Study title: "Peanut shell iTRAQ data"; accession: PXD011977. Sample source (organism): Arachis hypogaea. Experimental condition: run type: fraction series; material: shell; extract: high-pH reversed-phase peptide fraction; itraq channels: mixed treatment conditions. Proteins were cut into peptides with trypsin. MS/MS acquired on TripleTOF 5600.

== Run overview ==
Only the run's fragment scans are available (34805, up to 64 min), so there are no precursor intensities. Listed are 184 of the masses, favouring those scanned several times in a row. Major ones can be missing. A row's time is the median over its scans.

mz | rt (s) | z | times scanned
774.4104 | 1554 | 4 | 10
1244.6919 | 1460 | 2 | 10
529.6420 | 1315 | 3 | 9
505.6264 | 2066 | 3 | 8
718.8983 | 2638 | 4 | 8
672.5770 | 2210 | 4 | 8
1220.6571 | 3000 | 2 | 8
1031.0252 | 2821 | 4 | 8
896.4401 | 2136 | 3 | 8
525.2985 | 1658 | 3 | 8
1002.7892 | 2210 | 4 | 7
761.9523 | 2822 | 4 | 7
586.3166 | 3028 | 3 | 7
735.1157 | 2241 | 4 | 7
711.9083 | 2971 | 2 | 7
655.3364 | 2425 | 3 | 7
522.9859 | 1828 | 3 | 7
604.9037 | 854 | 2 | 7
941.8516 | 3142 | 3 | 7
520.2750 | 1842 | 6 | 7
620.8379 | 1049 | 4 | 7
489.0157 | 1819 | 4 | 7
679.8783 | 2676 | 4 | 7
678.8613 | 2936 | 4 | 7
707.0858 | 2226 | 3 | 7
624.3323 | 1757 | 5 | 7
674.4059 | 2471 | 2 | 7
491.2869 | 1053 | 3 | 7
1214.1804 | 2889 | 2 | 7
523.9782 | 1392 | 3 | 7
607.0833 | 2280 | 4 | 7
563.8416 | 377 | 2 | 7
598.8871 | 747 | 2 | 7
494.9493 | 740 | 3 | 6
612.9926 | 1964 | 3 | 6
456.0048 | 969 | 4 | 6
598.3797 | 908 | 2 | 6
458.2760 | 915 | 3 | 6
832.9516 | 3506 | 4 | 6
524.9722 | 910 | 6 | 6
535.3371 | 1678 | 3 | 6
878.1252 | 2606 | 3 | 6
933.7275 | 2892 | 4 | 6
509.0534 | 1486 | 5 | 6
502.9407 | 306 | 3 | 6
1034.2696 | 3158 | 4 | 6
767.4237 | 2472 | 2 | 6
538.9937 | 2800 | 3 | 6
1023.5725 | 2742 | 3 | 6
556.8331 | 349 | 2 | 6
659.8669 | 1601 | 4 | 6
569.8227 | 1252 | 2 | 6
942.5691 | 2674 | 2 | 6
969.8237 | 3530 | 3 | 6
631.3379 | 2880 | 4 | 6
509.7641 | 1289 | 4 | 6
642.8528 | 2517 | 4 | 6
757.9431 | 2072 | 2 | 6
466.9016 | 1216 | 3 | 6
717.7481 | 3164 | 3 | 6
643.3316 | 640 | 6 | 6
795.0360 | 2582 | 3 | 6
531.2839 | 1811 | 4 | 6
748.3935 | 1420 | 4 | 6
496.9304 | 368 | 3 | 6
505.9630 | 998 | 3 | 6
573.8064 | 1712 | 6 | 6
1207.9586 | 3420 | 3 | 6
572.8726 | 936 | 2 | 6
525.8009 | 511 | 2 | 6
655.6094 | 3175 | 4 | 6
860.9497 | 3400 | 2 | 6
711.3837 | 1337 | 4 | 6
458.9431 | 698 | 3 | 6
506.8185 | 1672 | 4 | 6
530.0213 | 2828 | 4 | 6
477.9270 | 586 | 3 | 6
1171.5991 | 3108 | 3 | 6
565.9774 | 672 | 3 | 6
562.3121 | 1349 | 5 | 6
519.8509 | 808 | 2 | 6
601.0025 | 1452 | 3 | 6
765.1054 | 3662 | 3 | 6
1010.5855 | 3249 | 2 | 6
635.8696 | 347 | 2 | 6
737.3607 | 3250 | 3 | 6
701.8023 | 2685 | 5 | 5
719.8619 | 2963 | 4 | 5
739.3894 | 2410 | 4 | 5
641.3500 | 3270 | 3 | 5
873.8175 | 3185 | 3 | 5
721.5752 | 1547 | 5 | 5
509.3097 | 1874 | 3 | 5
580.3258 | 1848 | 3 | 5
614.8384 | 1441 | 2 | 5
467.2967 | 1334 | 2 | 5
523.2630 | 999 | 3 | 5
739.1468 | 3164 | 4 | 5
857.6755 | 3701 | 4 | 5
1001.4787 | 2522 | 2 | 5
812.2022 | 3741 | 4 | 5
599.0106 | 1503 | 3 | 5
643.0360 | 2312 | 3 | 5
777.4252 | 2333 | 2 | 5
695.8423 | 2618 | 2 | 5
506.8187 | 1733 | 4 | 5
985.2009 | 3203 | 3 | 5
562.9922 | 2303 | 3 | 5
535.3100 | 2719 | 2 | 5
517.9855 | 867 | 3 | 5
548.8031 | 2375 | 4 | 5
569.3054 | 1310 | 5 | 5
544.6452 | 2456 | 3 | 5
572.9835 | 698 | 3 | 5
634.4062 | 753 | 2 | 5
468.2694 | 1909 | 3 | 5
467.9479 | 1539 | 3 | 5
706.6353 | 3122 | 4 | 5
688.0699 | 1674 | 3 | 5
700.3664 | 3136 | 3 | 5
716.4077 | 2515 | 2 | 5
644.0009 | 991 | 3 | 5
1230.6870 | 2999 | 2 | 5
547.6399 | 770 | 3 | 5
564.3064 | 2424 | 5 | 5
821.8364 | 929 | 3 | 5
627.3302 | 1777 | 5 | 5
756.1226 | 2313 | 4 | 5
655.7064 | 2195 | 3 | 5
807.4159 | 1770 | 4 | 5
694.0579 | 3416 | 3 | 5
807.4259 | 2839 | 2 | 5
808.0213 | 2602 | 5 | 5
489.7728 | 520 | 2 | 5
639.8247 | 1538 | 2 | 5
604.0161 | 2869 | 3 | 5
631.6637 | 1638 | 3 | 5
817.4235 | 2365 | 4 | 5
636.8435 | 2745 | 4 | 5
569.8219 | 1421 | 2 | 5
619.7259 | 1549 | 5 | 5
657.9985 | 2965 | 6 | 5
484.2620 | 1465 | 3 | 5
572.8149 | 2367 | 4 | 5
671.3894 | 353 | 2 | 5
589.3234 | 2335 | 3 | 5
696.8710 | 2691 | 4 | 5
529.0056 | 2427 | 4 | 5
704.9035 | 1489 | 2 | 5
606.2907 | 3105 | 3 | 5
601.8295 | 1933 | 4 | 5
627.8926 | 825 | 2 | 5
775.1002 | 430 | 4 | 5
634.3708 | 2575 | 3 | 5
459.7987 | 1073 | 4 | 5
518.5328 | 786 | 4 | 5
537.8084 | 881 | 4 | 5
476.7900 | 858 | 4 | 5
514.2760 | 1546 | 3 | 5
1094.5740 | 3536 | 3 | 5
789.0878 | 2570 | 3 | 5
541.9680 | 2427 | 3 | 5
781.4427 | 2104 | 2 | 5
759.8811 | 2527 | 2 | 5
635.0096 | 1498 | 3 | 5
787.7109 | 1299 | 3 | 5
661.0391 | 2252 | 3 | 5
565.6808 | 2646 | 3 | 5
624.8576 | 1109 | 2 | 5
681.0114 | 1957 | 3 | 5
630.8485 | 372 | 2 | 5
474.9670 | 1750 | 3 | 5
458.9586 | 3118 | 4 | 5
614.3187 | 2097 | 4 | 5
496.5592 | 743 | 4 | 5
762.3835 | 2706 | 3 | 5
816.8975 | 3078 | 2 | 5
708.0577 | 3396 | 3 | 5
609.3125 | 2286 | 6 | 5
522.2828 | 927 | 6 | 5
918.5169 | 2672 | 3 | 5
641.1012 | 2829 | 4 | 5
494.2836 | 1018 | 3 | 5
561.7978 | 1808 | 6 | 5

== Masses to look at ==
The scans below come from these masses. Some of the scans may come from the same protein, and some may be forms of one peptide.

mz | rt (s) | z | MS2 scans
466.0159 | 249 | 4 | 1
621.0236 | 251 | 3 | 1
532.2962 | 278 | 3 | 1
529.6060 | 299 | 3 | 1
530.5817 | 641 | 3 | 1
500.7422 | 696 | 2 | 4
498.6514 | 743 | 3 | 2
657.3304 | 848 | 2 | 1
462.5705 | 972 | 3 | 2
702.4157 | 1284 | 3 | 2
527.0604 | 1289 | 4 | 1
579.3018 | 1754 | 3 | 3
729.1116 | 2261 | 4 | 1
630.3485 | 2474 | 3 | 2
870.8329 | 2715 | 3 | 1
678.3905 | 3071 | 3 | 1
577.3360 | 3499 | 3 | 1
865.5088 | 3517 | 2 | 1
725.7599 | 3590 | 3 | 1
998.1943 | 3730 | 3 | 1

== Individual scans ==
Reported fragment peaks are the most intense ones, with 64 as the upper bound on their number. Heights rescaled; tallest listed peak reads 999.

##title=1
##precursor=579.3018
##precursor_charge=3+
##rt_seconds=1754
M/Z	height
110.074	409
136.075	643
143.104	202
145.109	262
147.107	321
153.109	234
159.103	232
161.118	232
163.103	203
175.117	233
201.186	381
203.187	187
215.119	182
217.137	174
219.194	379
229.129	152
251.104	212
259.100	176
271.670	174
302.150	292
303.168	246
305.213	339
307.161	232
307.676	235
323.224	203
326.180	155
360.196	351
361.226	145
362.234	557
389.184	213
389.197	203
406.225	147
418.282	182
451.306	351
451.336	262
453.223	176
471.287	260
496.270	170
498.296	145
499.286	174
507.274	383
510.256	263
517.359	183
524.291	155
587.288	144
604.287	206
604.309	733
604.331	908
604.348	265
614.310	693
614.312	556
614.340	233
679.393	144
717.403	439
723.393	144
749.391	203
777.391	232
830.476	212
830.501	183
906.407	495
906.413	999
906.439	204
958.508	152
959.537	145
Peak identities: imm. H at 110.07 | imm. Y at 136.08 | y1 at 175.12 | int PFG at 302.15 | tag ion at 305.21 | y4 at 360.20 | b1 at 362.23 | b4^2 at 389.20 | b2 at 499.29 | y5 at 507.27 | b6^2 at 510.26 | y6-NH3 at 587.29 | y6 at 604.33 | b3 at 614.31 | y7 at 717.40 | a4 at 749.39 | b4 at 777.39 | y8 at 830.48 | b5 at 906.41 | y9 at 959.54
Possible sequences:
1. (+304.21)-GHDYELLPFGAGR [0.99]
Protein: Flavonoid 3'-monooxygenase (Ahy_B09g095915, A0A444XH27)

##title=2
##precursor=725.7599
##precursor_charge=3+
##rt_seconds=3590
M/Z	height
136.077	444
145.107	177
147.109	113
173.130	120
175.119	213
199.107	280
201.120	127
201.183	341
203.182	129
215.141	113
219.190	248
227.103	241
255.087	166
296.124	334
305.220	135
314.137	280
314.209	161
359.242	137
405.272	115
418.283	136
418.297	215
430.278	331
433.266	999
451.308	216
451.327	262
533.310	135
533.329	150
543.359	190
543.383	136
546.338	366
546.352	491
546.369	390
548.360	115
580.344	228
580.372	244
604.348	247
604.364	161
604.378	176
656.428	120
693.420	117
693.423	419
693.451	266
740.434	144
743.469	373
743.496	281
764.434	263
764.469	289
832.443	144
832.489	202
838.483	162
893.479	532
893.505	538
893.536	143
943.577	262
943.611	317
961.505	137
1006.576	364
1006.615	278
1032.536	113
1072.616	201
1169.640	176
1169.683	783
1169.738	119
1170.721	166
Peak identities: y1 at 175.12 | y3 at 359.24 | a1 at 405.27 | y4 at 430.28 | b1 at 433.27 | y5 at 543.36 | b2 at 546.35 | b3 at 693.42 | y7 at 743.47 | b4 at 764.47 | b5 at 893.51 | y9 at 943.58 | b6 at 1006.58 | y10 at 1072.62 | y11 at 1169.68
Possible sequences:
1. (+304.21)-QIFAELPESLSLLALAR [0.99]
Protein: Kinesin motor domain-containing protein (Ahy_A03g011180, A0A445DPX7)

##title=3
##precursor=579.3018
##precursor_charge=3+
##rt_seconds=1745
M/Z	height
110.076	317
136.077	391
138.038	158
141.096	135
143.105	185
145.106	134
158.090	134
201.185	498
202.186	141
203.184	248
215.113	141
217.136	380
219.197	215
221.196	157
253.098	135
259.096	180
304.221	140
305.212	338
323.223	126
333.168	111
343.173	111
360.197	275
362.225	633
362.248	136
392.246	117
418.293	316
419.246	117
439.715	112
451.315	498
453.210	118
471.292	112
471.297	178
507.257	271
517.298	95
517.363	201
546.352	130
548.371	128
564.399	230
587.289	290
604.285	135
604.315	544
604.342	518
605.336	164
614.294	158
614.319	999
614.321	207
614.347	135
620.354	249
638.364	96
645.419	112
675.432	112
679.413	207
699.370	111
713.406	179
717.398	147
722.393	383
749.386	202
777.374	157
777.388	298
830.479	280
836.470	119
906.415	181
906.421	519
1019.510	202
The same precursor as scan 1 and at about the same time. The peaks in common include that scan's b3, b4, b5, y4, y7 and y8.
Peak identities: imm. Y at 136.08 | y1-NH3 at 158.09 | y2-NH3 at 215.11 | tag ion at 305.21 | y4-NH3 at 343.17 | y4 at 360.20 | int LLPF at 471.29 | a2 at 471.30 | y6-NH3 at 587.29 | y6 at 604.32 | b3 at 614.32 | y7 at 717.40 | a4 at 749.39 | b4 at 777.39 | y8 at 830.48 | b5 at 906.42 | b6 at 1019.51
Possible sequences:
1. (+304.21)-GHDYELLPFGAGR [0.99]
Protein: Flavonoid 3'-monooxygenase (Ahy_B09g095915, A0A444XH27)

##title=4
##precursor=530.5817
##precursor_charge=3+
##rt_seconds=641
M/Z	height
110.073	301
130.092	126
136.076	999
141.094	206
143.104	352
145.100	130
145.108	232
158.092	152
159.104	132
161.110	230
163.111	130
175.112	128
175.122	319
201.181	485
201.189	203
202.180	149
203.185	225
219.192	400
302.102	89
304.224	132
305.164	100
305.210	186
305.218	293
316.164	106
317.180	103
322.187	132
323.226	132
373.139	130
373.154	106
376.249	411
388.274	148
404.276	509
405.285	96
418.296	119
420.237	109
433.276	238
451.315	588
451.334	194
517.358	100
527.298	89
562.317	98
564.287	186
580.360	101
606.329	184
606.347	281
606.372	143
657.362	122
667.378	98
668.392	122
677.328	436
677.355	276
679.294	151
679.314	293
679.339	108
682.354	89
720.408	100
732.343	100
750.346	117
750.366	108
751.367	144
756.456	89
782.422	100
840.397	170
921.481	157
Peak identities: imm. Y at 136.08 | y1-NH3 at 158.09 | y1 at 175.12 | y2-NH3 at 305.16 | tag ion at 305.21 | y2 at 322.19 | b1 at 376.25 | b2 at 433.28 | b3 at 562.32 | y4 at 564.29 | b4 at 677.33 | y5 at 679.31 | y6-H2O at 732.34 | y6 at 750.35 | b5 at 840.40
Possible sequences:
1. (+304.21)-AGEDYADNQFR [0.99]
Protein: Starch synthase, chloroplastic/amyloplastic (DS421_19g656760, A0A6B9VB09)

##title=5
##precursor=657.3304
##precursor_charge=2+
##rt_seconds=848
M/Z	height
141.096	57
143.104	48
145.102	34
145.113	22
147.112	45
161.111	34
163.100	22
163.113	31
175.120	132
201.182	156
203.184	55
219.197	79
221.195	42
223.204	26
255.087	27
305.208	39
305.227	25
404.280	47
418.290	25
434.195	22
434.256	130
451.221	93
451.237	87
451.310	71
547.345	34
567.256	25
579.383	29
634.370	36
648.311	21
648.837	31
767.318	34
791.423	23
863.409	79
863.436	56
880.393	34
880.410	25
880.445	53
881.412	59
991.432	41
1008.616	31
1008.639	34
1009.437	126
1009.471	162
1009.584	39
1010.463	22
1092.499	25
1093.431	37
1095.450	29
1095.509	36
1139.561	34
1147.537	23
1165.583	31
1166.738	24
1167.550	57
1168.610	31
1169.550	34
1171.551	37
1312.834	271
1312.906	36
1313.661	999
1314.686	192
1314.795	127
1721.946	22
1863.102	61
Peak identities: y1 at 175.12 | y3-NH3 at 434.20 | b1 at 434.26 | y3 at 451.24 | b2 at 547.35 | b3 at 634.37 | y6 at 767.32 | b5 at 863.44 | y7 at 880.41 | b7 at 1139.56 | p at 1313.66
Possible sequences:
1. (+304.21)-ELSNDFER [0.90]
Protein: Annexin (Ahy_A07g036384, A0A445CG06)

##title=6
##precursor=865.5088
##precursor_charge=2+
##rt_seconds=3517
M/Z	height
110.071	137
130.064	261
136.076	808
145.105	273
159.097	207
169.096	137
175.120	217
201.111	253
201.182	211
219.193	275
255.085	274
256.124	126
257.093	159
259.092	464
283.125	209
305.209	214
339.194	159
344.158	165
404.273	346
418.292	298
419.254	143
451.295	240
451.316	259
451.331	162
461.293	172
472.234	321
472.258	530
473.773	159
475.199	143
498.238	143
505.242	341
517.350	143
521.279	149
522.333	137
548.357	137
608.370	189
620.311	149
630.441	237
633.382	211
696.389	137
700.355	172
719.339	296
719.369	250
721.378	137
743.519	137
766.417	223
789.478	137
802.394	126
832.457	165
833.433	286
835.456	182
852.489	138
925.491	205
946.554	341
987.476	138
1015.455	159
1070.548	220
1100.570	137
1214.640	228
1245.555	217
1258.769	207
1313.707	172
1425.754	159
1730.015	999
Peak identities: y1 at 175.12 | tag ion at 305.21 | b1 at 418.29 | y4 at 472.26 | b2 at 517.35 | b3 at 630.44 | y6 at 700.36 | b4 at 743.52 | y8 at 987.48 | y9 at 1100.57 | b8 at 1258.77
Possible sequences:
1. (+304.21)-LVLLWTLDPAER [0.90]
Protein: Annexin (Ahy_A07g036384, A0A445CG06)

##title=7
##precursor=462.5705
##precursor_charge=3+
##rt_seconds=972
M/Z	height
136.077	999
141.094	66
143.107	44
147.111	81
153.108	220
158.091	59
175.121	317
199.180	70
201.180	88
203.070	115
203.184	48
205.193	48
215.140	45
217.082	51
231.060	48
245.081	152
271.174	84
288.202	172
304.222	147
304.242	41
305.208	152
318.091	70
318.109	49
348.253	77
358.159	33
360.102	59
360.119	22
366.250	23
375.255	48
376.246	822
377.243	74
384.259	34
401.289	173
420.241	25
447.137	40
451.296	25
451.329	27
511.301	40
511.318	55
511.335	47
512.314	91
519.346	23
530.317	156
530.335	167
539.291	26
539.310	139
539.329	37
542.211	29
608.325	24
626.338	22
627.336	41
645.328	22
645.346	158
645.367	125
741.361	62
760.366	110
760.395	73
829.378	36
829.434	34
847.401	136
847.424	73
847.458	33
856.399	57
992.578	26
Peak identities: imm. Y at 136.08 | y1-NH3 at 158.09 | y1 at 175.12 | int DD at 231.06 | y2-NH3 at 271.17 | y2 at 288.20 | a1 at 348.25 | int DEL at 358.16 | int DDE at 360.10 | b1 at 376.25 | y3-NH3 at 384.26 | y3 at 401.29 | int SDDE at 447.14 | a2 at 511.32 | y4-H2O at 512.31 | y4 at 530.34 | b2 at 539.31 | b3-H2O at 608.33 | b3 at 626.34 | y5-H2O at 627.34 | y5 at 645.37 | b4 at 741.36 | y6 at 760.40 | y7 at 847.42 | b5 at 856.40
Possible sequences:
1. (+304.21)-AYSDDELIR [0.99]
Protein: Annexin (Ahy_A07g036384, A0A445CG06)

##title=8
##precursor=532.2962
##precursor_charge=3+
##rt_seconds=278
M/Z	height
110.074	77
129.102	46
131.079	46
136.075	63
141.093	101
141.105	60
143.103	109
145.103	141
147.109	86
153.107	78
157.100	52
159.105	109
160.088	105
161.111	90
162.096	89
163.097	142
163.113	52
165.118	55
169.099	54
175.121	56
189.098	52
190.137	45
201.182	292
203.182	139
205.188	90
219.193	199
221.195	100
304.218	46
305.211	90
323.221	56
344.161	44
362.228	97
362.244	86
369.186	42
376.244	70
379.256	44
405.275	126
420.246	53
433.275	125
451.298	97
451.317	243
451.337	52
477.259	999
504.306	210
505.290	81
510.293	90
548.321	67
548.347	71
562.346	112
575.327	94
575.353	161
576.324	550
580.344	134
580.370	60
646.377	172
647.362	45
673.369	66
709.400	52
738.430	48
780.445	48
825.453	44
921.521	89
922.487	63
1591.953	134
Peak identities: tag ion at 305.21 | b1 at 362.23 | y1 at 451.32 | b2 at 477.26 | y7^2 at 510.29 | y2-H2O at 562.35 | b3 at 576.32 | y2 at 580.37 | b4 at 673.37 | y4 at 738.43 | y5 at 825.45
Possible sequences:
1. (+304.21)-GDVPPSSAEK(+304.21) [0.99]
Protein: DUF4057 domain-containing protein (Ahy_A07g033531, A0A445C9H3)

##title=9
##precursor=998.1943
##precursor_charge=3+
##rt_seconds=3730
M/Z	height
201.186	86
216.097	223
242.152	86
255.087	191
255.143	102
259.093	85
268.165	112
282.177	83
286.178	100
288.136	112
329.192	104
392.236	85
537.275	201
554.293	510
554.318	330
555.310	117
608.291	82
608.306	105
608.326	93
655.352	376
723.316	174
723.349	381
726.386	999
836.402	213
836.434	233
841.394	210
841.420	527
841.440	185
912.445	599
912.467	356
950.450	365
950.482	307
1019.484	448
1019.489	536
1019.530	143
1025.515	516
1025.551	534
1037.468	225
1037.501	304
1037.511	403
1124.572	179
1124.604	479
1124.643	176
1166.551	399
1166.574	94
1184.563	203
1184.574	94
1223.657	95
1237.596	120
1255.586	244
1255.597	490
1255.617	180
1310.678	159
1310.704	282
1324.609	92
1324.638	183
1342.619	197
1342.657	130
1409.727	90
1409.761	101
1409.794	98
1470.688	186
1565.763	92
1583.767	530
Peak identities: int SQ at 216.10 | int QL at 242.15 | y2-NH3 at 255.14 | int VSV-H2O at 268.17 | int VSV at 286.18 | y3 at 329.19 | y6-NH3 at 537.28 | y12-NH3^2 at 554.29 | b3 at 608.33 | y7 at 655.35 | b4 at 723.35 | y8 at 726.39 | b5 at 836.43 | y9 at 841.42 | y10 at 912.45 | b6 at 950.48 | b7-H2O at 1019.49 | y11 at 1025.55 | b7 at 1037.50 | y12 at 1124.60 | b8-H2O at 1166.57 | b8 at 1184.57 | y13 at 1223.66 | b9-H2O at 1237.60 | b9 at 1255.62 | y14 at 1310.70 | b10-H2O at 1324.64 | b10 at 1342.66 | y15 at 1409.76 | b11 at 1470.69 | b12-H2O at 1565.76 | b12 at 1583.77
Possible sequences:
1. (+304.21)-STDDLNSFASQLVSVVLADATPAGGPR [0.99]
Protein: Protein kinase domain-containing protein (Ahy_A07g034302, A0A445CBV1)

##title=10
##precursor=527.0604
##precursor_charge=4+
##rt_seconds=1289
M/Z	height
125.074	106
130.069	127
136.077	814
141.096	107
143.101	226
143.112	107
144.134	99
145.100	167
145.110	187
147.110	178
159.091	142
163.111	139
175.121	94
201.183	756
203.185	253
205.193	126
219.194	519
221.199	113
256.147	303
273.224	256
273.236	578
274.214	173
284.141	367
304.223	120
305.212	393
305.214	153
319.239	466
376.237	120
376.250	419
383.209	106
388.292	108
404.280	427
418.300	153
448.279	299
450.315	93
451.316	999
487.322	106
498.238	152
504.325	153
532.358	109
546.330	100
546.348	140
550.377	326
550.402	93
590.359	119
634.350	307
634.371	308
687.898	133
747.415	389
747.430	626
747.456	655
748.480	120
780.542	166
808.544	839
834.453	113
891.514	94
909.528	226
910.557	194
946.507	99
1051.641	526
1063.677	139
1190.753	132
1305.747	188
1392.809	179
Peak identities: imm. Y at 136.08 | imm. W at 159.09 | tag ion at 305.21 | b1 at 376.25 | int PWV at 383.21 | y1 at 451.32 | int PWVD at 498.24 | b4^2 at 546.35 | y2 at 550.38 | b7-H2O^2 at 687.90 | a2 at 780.54 | b2 at 808.54 | b5 at 1190.75 | b7 at 1392.81
Possible sequences:
1. (+304.21)-AK(+304.21)PWVDSYVK(+304.21) [0.99]
Protein: a variant or close relative of Dienelactone hydrolase domain-containing protein (Ahy_A01g000860, A0A445ELA9)

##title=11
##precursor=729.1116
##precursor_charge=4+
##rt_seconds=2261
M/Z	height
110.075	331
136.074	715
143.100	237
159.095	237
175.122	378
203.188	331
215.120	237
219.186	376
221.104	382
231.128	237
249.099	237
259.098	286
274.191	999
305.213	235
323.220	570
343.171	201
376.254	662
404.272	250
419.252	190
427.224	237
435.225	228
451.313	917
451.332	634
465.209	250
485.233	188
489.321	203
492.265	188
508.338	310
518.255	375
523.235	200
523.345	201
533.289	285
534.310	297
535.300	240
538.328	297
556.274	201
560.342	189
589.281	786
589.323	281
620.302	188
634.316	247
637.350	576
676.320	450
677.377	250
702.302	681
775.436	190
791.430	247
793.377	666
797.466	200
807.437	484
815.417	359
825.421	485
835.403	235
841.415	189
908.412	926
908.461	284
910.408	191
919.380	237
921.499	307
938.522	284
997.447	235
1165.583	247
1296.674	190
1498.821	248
Peak identities: imm. Y at 136.07 | y1 at 175.12 | y2 at 274.19 | tag ion at 305.21 | b1 at 376.25 | int PEHT at 465.21 | y4 at 518.26 | b3 at 637.35 | y7 at 793.38 | b5-H2O at 807.44 | b12^2 at 815.42 | y8 at 908.41 | b6-NH3 at 921.50 | b6 at 938.52
Possible sequences:
1. (+304.21)-AFNSTLPEHTINVNYDGFAEDVR [0.90]
Protein: Pyruvate kinase (Ahy_A09g043544, A0A445BII9)

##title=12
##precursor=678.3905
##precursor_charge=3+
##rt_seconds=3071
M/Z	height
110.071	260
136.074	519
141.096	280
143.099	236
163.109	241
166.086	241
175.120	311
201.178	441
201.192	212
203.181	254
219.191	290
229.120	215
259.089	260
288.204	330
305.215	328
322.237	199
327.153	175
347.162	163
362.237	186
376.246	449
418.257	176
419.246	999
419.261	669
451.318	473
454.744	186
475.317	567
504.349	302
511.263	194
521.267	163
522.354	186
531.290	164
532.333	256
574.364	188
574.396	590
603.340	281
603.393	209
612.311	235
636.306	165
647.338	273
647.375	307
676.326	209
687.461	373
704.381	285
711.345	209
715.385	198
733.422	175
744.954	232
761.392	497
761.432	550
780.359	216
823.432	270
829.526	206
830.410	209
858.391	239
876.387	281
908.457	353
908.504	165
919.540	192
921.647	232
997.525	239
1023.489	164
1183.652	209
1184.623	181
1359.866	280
Peak identities: imm. H at 110.07 | imm. Y at 136.07 | y1 at 175.12 | y2 at 288.20 | b1 at 376.25 | b2 at 475.32 | b3 at 574.40 | y5 at 603.34 | b4 at 687.46 | y6 at 704.38 | y7-H2O at 823.43 | b6-H2O at 919.54 | y9 at 997.53 | y11 at 1183.65
Possible sequences:
1. (+304.21)-AVVLYSVGVHTVSELR [0.99]
Protein: Threonine dehydratase (Ahy_A02g005563, A0A445E735)

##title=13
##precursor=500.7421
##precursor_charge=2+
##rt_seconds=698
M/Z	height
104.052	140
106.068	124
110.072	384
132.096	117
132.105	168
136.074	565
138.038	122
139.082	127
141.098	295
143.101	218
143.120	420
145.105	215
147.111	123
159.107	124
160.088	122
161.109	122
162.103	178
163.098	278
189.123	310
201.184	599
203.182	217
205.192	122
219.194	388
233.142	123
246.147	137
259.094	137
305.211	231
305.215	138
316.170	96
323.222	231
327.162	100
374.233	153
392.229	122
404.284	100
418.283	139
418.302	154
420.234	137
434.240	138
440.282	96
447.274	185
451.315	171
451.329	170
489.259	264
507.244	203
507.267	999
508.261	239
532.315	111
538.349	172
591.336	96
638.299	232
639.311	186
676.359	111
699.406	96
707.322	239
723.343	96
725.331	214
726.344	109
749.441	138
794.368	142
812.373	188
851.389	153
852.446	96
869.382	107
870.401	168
Peak identities: imm. M at 104.05 | y2 at 189.12 | tag ion at 305.21 | b2-H2O at 489.26 | b2 at 507.27 | b3 at 638.30 | b4-H2O at 707.32 | b4 at 725.33 | b5-H2O at 794.37 | b5 at 812.37 | b6-H2O at 851.39 | b6 at 869.38
Possible sequences:
1. (+304.21)-SDMSSGI [0.95]
Protein: Nitrogen regulatory protein P-II (Ahy_B06g080742, A0A444YIU5)

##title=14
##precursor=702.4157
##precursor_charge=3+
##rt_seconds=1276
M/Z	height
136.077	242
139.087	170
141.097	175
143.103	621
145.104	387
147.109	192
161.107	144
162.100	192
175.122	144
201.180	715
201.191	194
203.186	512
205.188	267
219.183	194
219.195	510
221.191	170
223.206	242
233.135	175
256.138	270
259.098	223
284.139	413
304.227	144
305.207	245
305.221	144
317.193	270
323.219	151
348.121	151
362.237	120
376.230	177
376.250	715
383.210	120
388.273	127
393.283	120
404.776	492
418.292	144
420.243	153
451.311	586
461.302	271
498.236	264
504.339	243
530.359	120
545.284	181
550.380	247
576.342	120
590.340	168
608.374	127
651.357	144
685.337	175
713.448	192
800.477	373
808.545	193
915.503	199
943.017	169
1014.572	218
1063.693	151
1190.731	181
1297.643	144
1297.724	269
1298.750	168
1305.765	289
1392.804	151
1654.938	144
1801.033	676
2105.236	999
Same neutral mass as scan 10, at another charge and at about the same time. Shared peaks include scan 10's b1, b2, b5, b7, y1 and y2.
Peak identities: imm. Y at 136.08 | b1 at 376.25 | b2^2 at 404.78 | y1 at 451.31 | y2 at 550.38 | y3 at 713.45 | y4 at 800.48 | b2 at 808.55 | y5 at 915.50 | y6 at 1014.57 | b5 at 1190.73 | y8 at 1297.72 | b6 at 1305.77 | b7 at 1392.80 | b9 at 1654.94 | p at 2105.24
Possible sequences:
1. (+304.21)-AK(+304.21)PWVDSYVK(+304.21) [0.99]
Protein: a variant or close relative of Dienelactone hydrolase domain-containing protein (Ahy_A01g000860, A0A445ELA9)

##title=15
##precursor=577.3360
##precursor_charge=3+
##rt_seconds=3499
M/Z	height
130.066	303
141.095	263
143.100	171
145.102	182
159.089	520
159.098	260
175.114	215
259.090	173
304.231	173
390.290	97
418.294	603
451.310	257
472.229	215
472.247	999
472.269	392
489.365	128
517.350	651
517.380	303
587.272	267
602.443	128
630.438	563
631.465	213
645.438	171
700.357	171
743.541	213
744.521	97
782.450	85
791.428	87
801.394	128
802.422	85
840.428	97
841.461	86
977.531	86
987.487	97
Same neutral mass as scan 6, at another charge and at about the same time. Recurring here: that scan's b1, b3, y4, y6 and y8.
Peak identities: imm. W at 159.09 | b1 at 418.29 | y4 at 472.25 | a2 at 489.37 | y5 at 587.27 | a3 at 602.44 | b3 at 630.44 | y6 at 700.36 | b4 at 743.54 | y7 at 801.39 | y8 at 987.49
Possible sequences:
1. (+304.21)-LVLLWTLDPAER [0.99]
Protein: Annexin (Ahy_A07g036384, A0A445CG06)

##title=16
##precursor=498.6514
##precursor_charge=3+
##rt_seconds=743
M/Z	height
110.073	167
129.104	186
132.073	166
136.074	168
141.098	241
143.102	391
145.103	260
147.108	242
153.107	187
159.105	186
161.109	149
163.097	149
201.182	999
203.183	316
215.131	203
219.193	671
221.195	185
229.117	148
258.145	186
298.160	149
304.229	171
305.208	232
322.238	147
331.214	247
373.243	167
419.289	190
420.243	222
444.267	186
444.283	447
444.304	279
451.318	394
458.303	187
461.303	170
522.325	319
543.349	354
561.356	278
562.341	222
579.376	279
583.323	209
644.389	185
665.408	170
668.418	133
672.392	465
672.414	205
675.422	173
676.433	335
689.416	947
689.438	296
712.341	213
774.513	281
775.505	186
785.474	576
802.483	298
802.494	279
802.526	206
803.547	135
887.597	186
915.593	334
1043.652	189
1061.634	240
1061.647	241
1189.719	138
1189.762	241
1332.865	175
Peak identities: y1 at 451.32 | b5^2 at 458.30 | b6^2 at 522.33 | b2-NH3 at 543.35 | y2-NH3 at 562.34 | y2 at 579.38 | b3-NH3 at 672.39 | y3-NH3 at 675.42 | b3 at 689.42 | a4 at 774.51 | b4-NH3 at 785.47 | b4 at 802.49 | a5 at 887.60 | b5 at 915.59 | b6 at 1043.65
Possible sequences:
1. (+304.21)-RVELLQK(+304.21) [0.45]

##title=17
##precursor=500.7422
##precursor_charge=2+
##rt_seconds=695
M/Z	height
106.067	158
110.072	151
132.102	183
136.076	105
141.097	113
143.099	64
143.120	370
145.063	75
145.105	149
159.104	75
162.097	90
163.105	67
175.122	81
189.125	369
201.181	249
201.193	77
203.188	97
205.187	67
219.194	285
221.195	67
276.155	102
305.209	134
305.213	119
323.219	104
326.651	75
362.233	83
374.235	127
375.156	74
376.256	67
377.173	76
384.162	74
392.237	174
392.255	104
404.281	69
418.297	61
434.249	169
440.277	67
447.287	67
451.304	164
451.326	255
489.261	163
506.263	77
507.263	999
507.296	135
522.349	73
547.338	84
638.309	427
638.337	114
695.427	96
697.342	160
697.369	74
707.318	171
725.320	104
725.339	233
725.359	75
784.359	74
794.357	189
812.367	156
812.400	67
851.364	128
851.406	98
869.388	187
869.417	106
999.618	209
The same precursor as scan 13 and at about the same time. Recurring here: scan 13's b2, b3, b4, b5, b6 and y2.
Peak identities: y1 at 132.10 | y2 at 189.13 | y3 at 276.16 | tag ion at 305.21 | b1 at 392.24 | b2-H2O at 489.26 | b2 at 507.26 | b3 at 638.31 | a4 at 697.34 | b4-H2O at 707.32 | b4 at 725.34 | b5-H2O at 794.36 | b5 at 812.37 | b6 at 869.39
Possible sequences:
1. (+304.21)-SDMSSGI [0.95]
Protein: Nitrogen regulatory protein P-II (Ahy_B06g080742, A0A444YIU5)

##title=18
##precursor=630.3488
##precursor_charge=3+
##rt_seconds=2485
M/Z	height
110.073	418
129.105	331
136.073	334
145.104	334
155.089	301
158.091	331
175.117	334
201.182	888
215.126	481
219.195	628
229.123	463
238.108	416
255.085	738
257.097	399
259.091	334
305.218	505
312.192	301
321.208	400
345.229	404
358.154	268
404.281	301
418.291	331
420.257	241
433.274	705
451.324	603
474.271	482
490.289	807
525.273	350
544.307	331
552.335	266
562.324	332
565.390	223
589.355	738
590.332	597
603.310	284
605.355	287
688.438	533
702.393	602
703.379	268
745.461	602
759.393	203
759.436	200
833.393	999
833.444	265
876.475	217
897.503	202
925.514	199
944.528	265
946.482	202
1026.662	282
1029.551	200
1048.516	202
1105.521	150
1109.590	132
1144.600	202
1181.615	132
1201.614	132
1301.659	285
Peak identities: y1-NH3 at 158.09 | y1 at 175.12 | y4-NH3^2 at 229.12 | int PTL at 312.19 | y3 at 345.23 | b1 at 433.27 | y4 at 474.27 | b2 at 490.29 | b3 at 589.36 | y5 at 603.31 | b4 at 688.44 | b5 at 745.46 | y9-H2O at 1029.55 | y10 at 1144.60 | y11 at 1201.61
Possible sequences:
1. (+304.21)-QGVVGPTLMVEELGR [0.99]
Protein: START domain-containing protein (Ahy_B01g055238, A0A445AVS1)

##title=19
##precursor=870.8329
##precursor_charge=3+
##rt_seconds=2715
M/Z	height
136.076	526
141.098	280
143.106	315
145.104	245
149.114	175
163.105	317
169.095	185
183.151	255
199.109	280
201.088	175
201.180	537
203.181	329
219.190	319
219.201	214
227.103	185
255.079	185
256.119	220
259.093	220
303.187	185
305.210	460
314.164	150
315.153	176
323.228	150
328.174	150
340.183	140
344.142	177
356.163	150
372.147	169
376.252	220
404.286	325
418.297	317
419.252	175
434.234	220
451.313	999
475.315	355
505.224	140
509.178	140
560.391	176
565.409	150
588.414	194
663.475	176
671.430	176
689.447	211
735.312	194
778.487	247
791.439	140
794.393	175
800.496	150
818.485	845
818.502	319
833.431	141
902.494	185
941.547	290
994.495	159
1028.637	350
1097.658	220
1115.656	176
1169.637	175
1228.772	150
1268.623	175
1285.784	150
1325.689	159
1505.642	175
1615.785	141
Peak identities: imm. Y at 136.08 | tag ion at 305.21 | int EPI at 340.18 | b1 at 418.30 | y1 at 451.31 | b2 at 475.32 | b3 at 588.41 | y3 at 663.48 | b4-H2O at 671.43 | b4 at 689.45 | y4 at 778.49 | b5-H2O at 800.50 | b5 at 818.49 | y5 at 941.55 | b7 at 1028.64 | b8-H2O at 1097.66 | b8 at 1115.66 | b10 at 1285.78
Possible sequences:
1. (+304.21)-LGITEPISLGGPTEYDVIK(+304.21) [0.99]
Protein: polynucleotide adenylyltransferase (Ahy_B03g062427, A0A444ZUC6)

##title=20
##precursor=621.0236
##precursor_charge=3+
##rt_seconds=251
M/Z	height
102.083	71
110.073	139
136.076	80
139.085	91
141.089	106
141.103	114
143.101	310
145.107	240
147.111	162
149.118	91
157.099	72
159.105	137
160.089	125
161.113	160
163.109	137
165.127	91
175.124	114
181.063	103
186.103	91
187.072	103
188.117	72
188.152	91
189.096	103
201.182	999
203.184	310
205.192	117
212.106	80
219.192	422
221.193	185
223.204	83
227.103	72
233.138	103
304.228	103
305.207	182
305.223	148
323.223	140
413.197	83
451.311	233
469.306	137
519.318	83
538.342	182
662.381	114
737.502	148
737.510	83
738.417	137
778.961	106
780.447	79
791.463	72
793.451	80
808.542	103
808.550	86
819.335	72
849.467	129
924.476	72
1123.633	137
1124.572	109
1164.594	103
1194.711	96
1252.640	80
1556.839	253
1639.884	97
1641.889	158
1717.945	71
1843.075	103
Peak identities: y1 at 451.31 | b3^2 at 469.31 | y2 at 538.34 | b7^2 at 662.38 | b1 at 737.51 | y4 at 738.42 | b2 at 808.55 | y5-H2O at 849.47 | y6 at 924.48 | y8 at 1124.57 | b6 at 1194.71
Possible sequences:
1. (+304.21)-K(+304.21)AEGEAESK(+304.21) [0.99]
Protein: Band 7 domain-containing protein (Ahy_A04g017727, A0A445DBZ0)

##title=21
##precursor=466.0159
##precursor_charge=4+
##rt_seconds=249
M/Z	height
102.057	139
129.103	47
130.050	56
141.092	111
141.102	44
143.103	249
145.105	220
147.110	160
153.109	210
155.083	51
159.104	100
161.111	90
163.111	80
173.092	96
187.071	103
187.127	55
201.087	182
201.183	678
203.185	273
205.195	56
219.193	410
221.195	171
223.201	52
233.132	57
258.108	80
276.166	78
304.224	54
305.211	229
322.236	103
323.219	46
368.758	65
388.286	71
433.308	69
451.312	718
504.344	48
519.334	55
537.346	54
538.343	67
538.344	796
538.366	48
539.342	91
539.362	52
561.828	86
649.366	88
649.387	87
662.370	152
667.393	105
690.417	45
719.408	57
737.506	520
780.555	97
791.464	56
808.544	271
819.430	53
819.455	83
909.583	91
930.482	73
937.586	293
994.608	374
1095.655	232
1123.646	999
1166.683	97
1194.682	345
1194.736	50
The same neutral mass as scan 20, at another charge and at about the same time. Shared peaks include scan 20's b1, b2, b7^2, y1 and y2.
Peak identities: int AE-CO at 173.09 | int EG at 187.07 | int AE at 201.09 | int AEG at 258.11 | tag ion at 305.21 | y1 at 451.31 | y2 at 538.34 | b7^2 at 662.37 | y3 at 667.39 | b1 at 737.51 | a2 at 780.56 | b2 at 808.54 | a3 at 909.58 | b3 at 937.59 | b4 at 994.61 | a5 at 1095.66 | b5 at 1123.65 | a6 at 1166.68 | b6 at 1194.68
Possible sequences:
1. (+304.21)-K(+304.21)AEGEAESK(+304.21) [0.99]
Protein: Band 7 domain-containing protein (Ahy_A04g017727, A0A445DBZ0)

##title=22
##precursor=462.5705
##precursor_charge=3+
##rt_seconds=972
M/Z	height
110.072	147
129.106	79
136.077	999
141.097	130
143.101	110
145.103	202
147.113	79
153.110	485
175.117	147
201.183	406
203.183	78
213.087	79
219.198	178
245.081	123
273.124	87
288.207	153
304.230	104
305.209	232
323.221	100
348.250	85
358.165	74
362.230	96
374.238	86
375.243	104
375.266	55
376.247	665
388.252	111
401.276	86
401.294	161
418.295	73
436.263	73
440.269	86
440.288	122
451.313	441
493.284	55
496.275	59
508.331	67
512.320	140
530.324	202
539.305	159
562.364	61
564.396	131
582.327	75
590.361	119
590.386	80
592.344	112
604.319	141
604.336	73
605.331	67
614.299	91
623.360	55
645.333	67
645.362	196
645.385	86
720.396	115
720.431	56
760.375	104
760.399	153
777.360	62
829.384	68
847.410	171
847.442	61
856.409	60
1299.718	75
The same precursor as scan 7 and at about the same time. Shared peaks include scan 7's b2, b5, y1, y2, y3, y4, y5 and y7.
Peak identities: imm. Y at 136.08 | y1 at 175.12 | y2 at 288.21 | tag ion at 305.21 | a1 at 348.25 | b1 at 376.25 | y3 at 401.29 | y4-H2O at 512.32 | y4 at 530.32 | b2 at 539.31 | y5 at 645.36 | y6 at 760.38 | y7-H2O at 829.38 | y7 at 847.41 | b5 at 856.41
Possible sequences:
1. (+304.21)-AYSDDELIR [0.99]
Protein: Annexin (Ahy_A07g036384, A0A445CG06)

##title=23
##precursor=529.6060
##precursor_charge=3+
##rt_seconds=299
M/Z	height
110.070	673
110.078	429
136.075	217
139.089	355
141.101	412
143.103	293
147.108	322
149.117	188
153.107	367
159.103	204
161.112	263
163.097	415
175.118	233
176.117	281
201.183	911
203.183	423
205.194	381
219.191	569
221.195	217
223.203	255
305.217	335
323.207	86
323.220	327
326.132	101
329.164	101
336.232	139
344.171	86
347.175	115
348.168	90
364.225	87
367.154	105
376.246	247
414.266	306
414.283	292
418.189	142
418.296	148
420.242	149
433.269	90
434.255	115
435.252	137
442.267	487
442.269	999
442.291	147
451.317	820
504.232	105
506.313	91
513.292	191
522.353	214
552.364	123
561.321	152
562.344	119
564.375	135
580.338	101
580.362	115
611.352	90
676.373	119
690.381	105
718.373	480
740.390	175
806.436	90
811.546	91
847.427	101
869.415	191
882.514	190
Peak identities: imm. H at 110.07 | a1 at 414.28 | b1 at 442.27 | y1 at 451.32 | b5^2 at 504.23 | y2-H2O at 562.34 | y2 at 580.36 | a3 at 690.38 | b3 at 718.37 | y3 at 740.39 | b4 at 847.43
Possible sequences:
1. (+304.21)-HFEEC(+57.02)EK(+304.21) [0.70]
Protein: Extensin-2-like isoform (DS421_19g668500, A0A6B9VCF1), if the peptide is right

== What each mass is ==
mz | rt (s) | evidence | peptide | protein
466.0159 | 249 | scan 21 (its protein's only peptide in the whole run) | (+304.21)-K(+304.21)AEGEAESK(+304.21) | Band 7 domain-containing protein (A0A445DBZ0) (rests on one peptide)
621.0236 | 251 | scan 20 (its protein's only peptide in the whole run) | (+304.21)-K(+304.21)AEGEAESK(+304.21) | Band 7 domain-containing protein (A0A445DBZ0) (rests on one peptide)
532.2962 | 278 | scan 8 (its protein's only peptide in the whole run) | (+304.21)-GDVPPSSAEK(+304.21) | DUF4057 domain-containing protein (A0A445C9H3) (rests on one peptide)
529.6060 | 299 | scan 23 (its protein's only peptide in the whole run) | (+304.21)-HFEEC(+57.02)EK(+304.21) (uncertain) | Extensin-2-like isoform (A0A6B9VCF1), if the peptide is right (rests on one peptide)
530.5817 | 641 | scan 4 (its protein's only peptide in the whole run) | (+304.21)-AGEDYADNQFR | Starch synthase, chloroplastic/amyloplastic (A0A6B9VB09) (rests on one peptide)
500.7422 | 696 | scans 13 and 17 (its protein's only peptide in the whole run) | (+304.21)-SDMSSGI | Nitrogen regulatory protein P-II (A0A444YIU5) (rests on one peptide)
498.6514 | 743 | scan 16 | (+304.21)-RVELLQK(+304.21) (only a guess) | -
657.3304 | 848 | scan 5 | (+304.21)-ELSNDFER | Annexin (A0A445CG06)
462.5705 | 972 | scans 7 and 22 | (+304.21)-AYSDDELIR | Annexin (A0A445CG06)
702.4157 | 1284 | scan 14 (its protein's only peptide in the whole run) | (+304.21)-AK(+304.21)PWVDSYVK(+304.21) | a variant or close relative of Dienelactone hydrolase domain-containing protein (A0A445ELA9) (rests on one peptide)
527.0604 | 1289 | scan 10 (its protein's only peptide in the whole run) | (+304.21)-AK(+304.21)PWVDSYVK(+304.21) | a variant or close relative of Dienelactone hydrolase domain-containing protein (A0A445ELA9) (rests on one peptide)
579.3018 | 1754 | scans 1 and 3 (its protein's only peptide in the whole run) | (+304.21)-GHDYELLPFGAGR | Flavonoid 3'-monooxygenase (A0A444XH27) (rests on one peptide)
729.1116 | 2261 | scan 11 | (+304.21)-AFNSTLPEHTINVNYDGFAEDVR | Pyruvate kinase (A0A445BII9)
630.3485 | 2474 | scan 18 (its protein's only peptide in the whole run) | (+304.21)-QGVVGPTLMVEELGR | START domain-containing protein (A0A445AVS1) (rests on one peptide)
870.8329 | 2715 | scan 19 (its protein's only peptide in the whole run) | (+304.21)-LGITEPISLGGPTEYDVIK(+304.21) | polynucleotide adenylyltransferase (A0A444ZUC6) (rests on one peptide)
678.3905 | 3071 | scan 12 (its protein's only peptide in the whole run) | (+304.21)-AVVLYSVGVHTVSELR | Threonine dehydratase (A0A445E735) (rests on one peptide)
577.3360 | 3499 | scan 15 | (+304.21)-LVLLWTLDPAER | Annexin (A0A445CG06)
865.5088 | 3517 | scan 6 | (+304.21)-LVLLWTLDPAER | Annexin (A0A445CG06)
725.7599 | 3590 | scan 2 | (+304.21)-QIFAELPESLSLLALAR | Kinesin motor domain-containing protein (A0A445DPX7)
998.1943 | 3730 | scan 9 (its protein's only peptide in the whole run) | (+304.21)-STDDLNSFASQLVSVVLADATPAGGPR | Protein kinase domain-containing protein (A0A445CBV1) (rests on one peptide)

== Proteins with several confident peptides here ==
- Scans 5, 6, 7, 15 and 22: 3 peptides of Annexin (Ahy_A07g036384, A0A445CG06). These scans cover residues 94-113 and 209-217 of its 342 residues.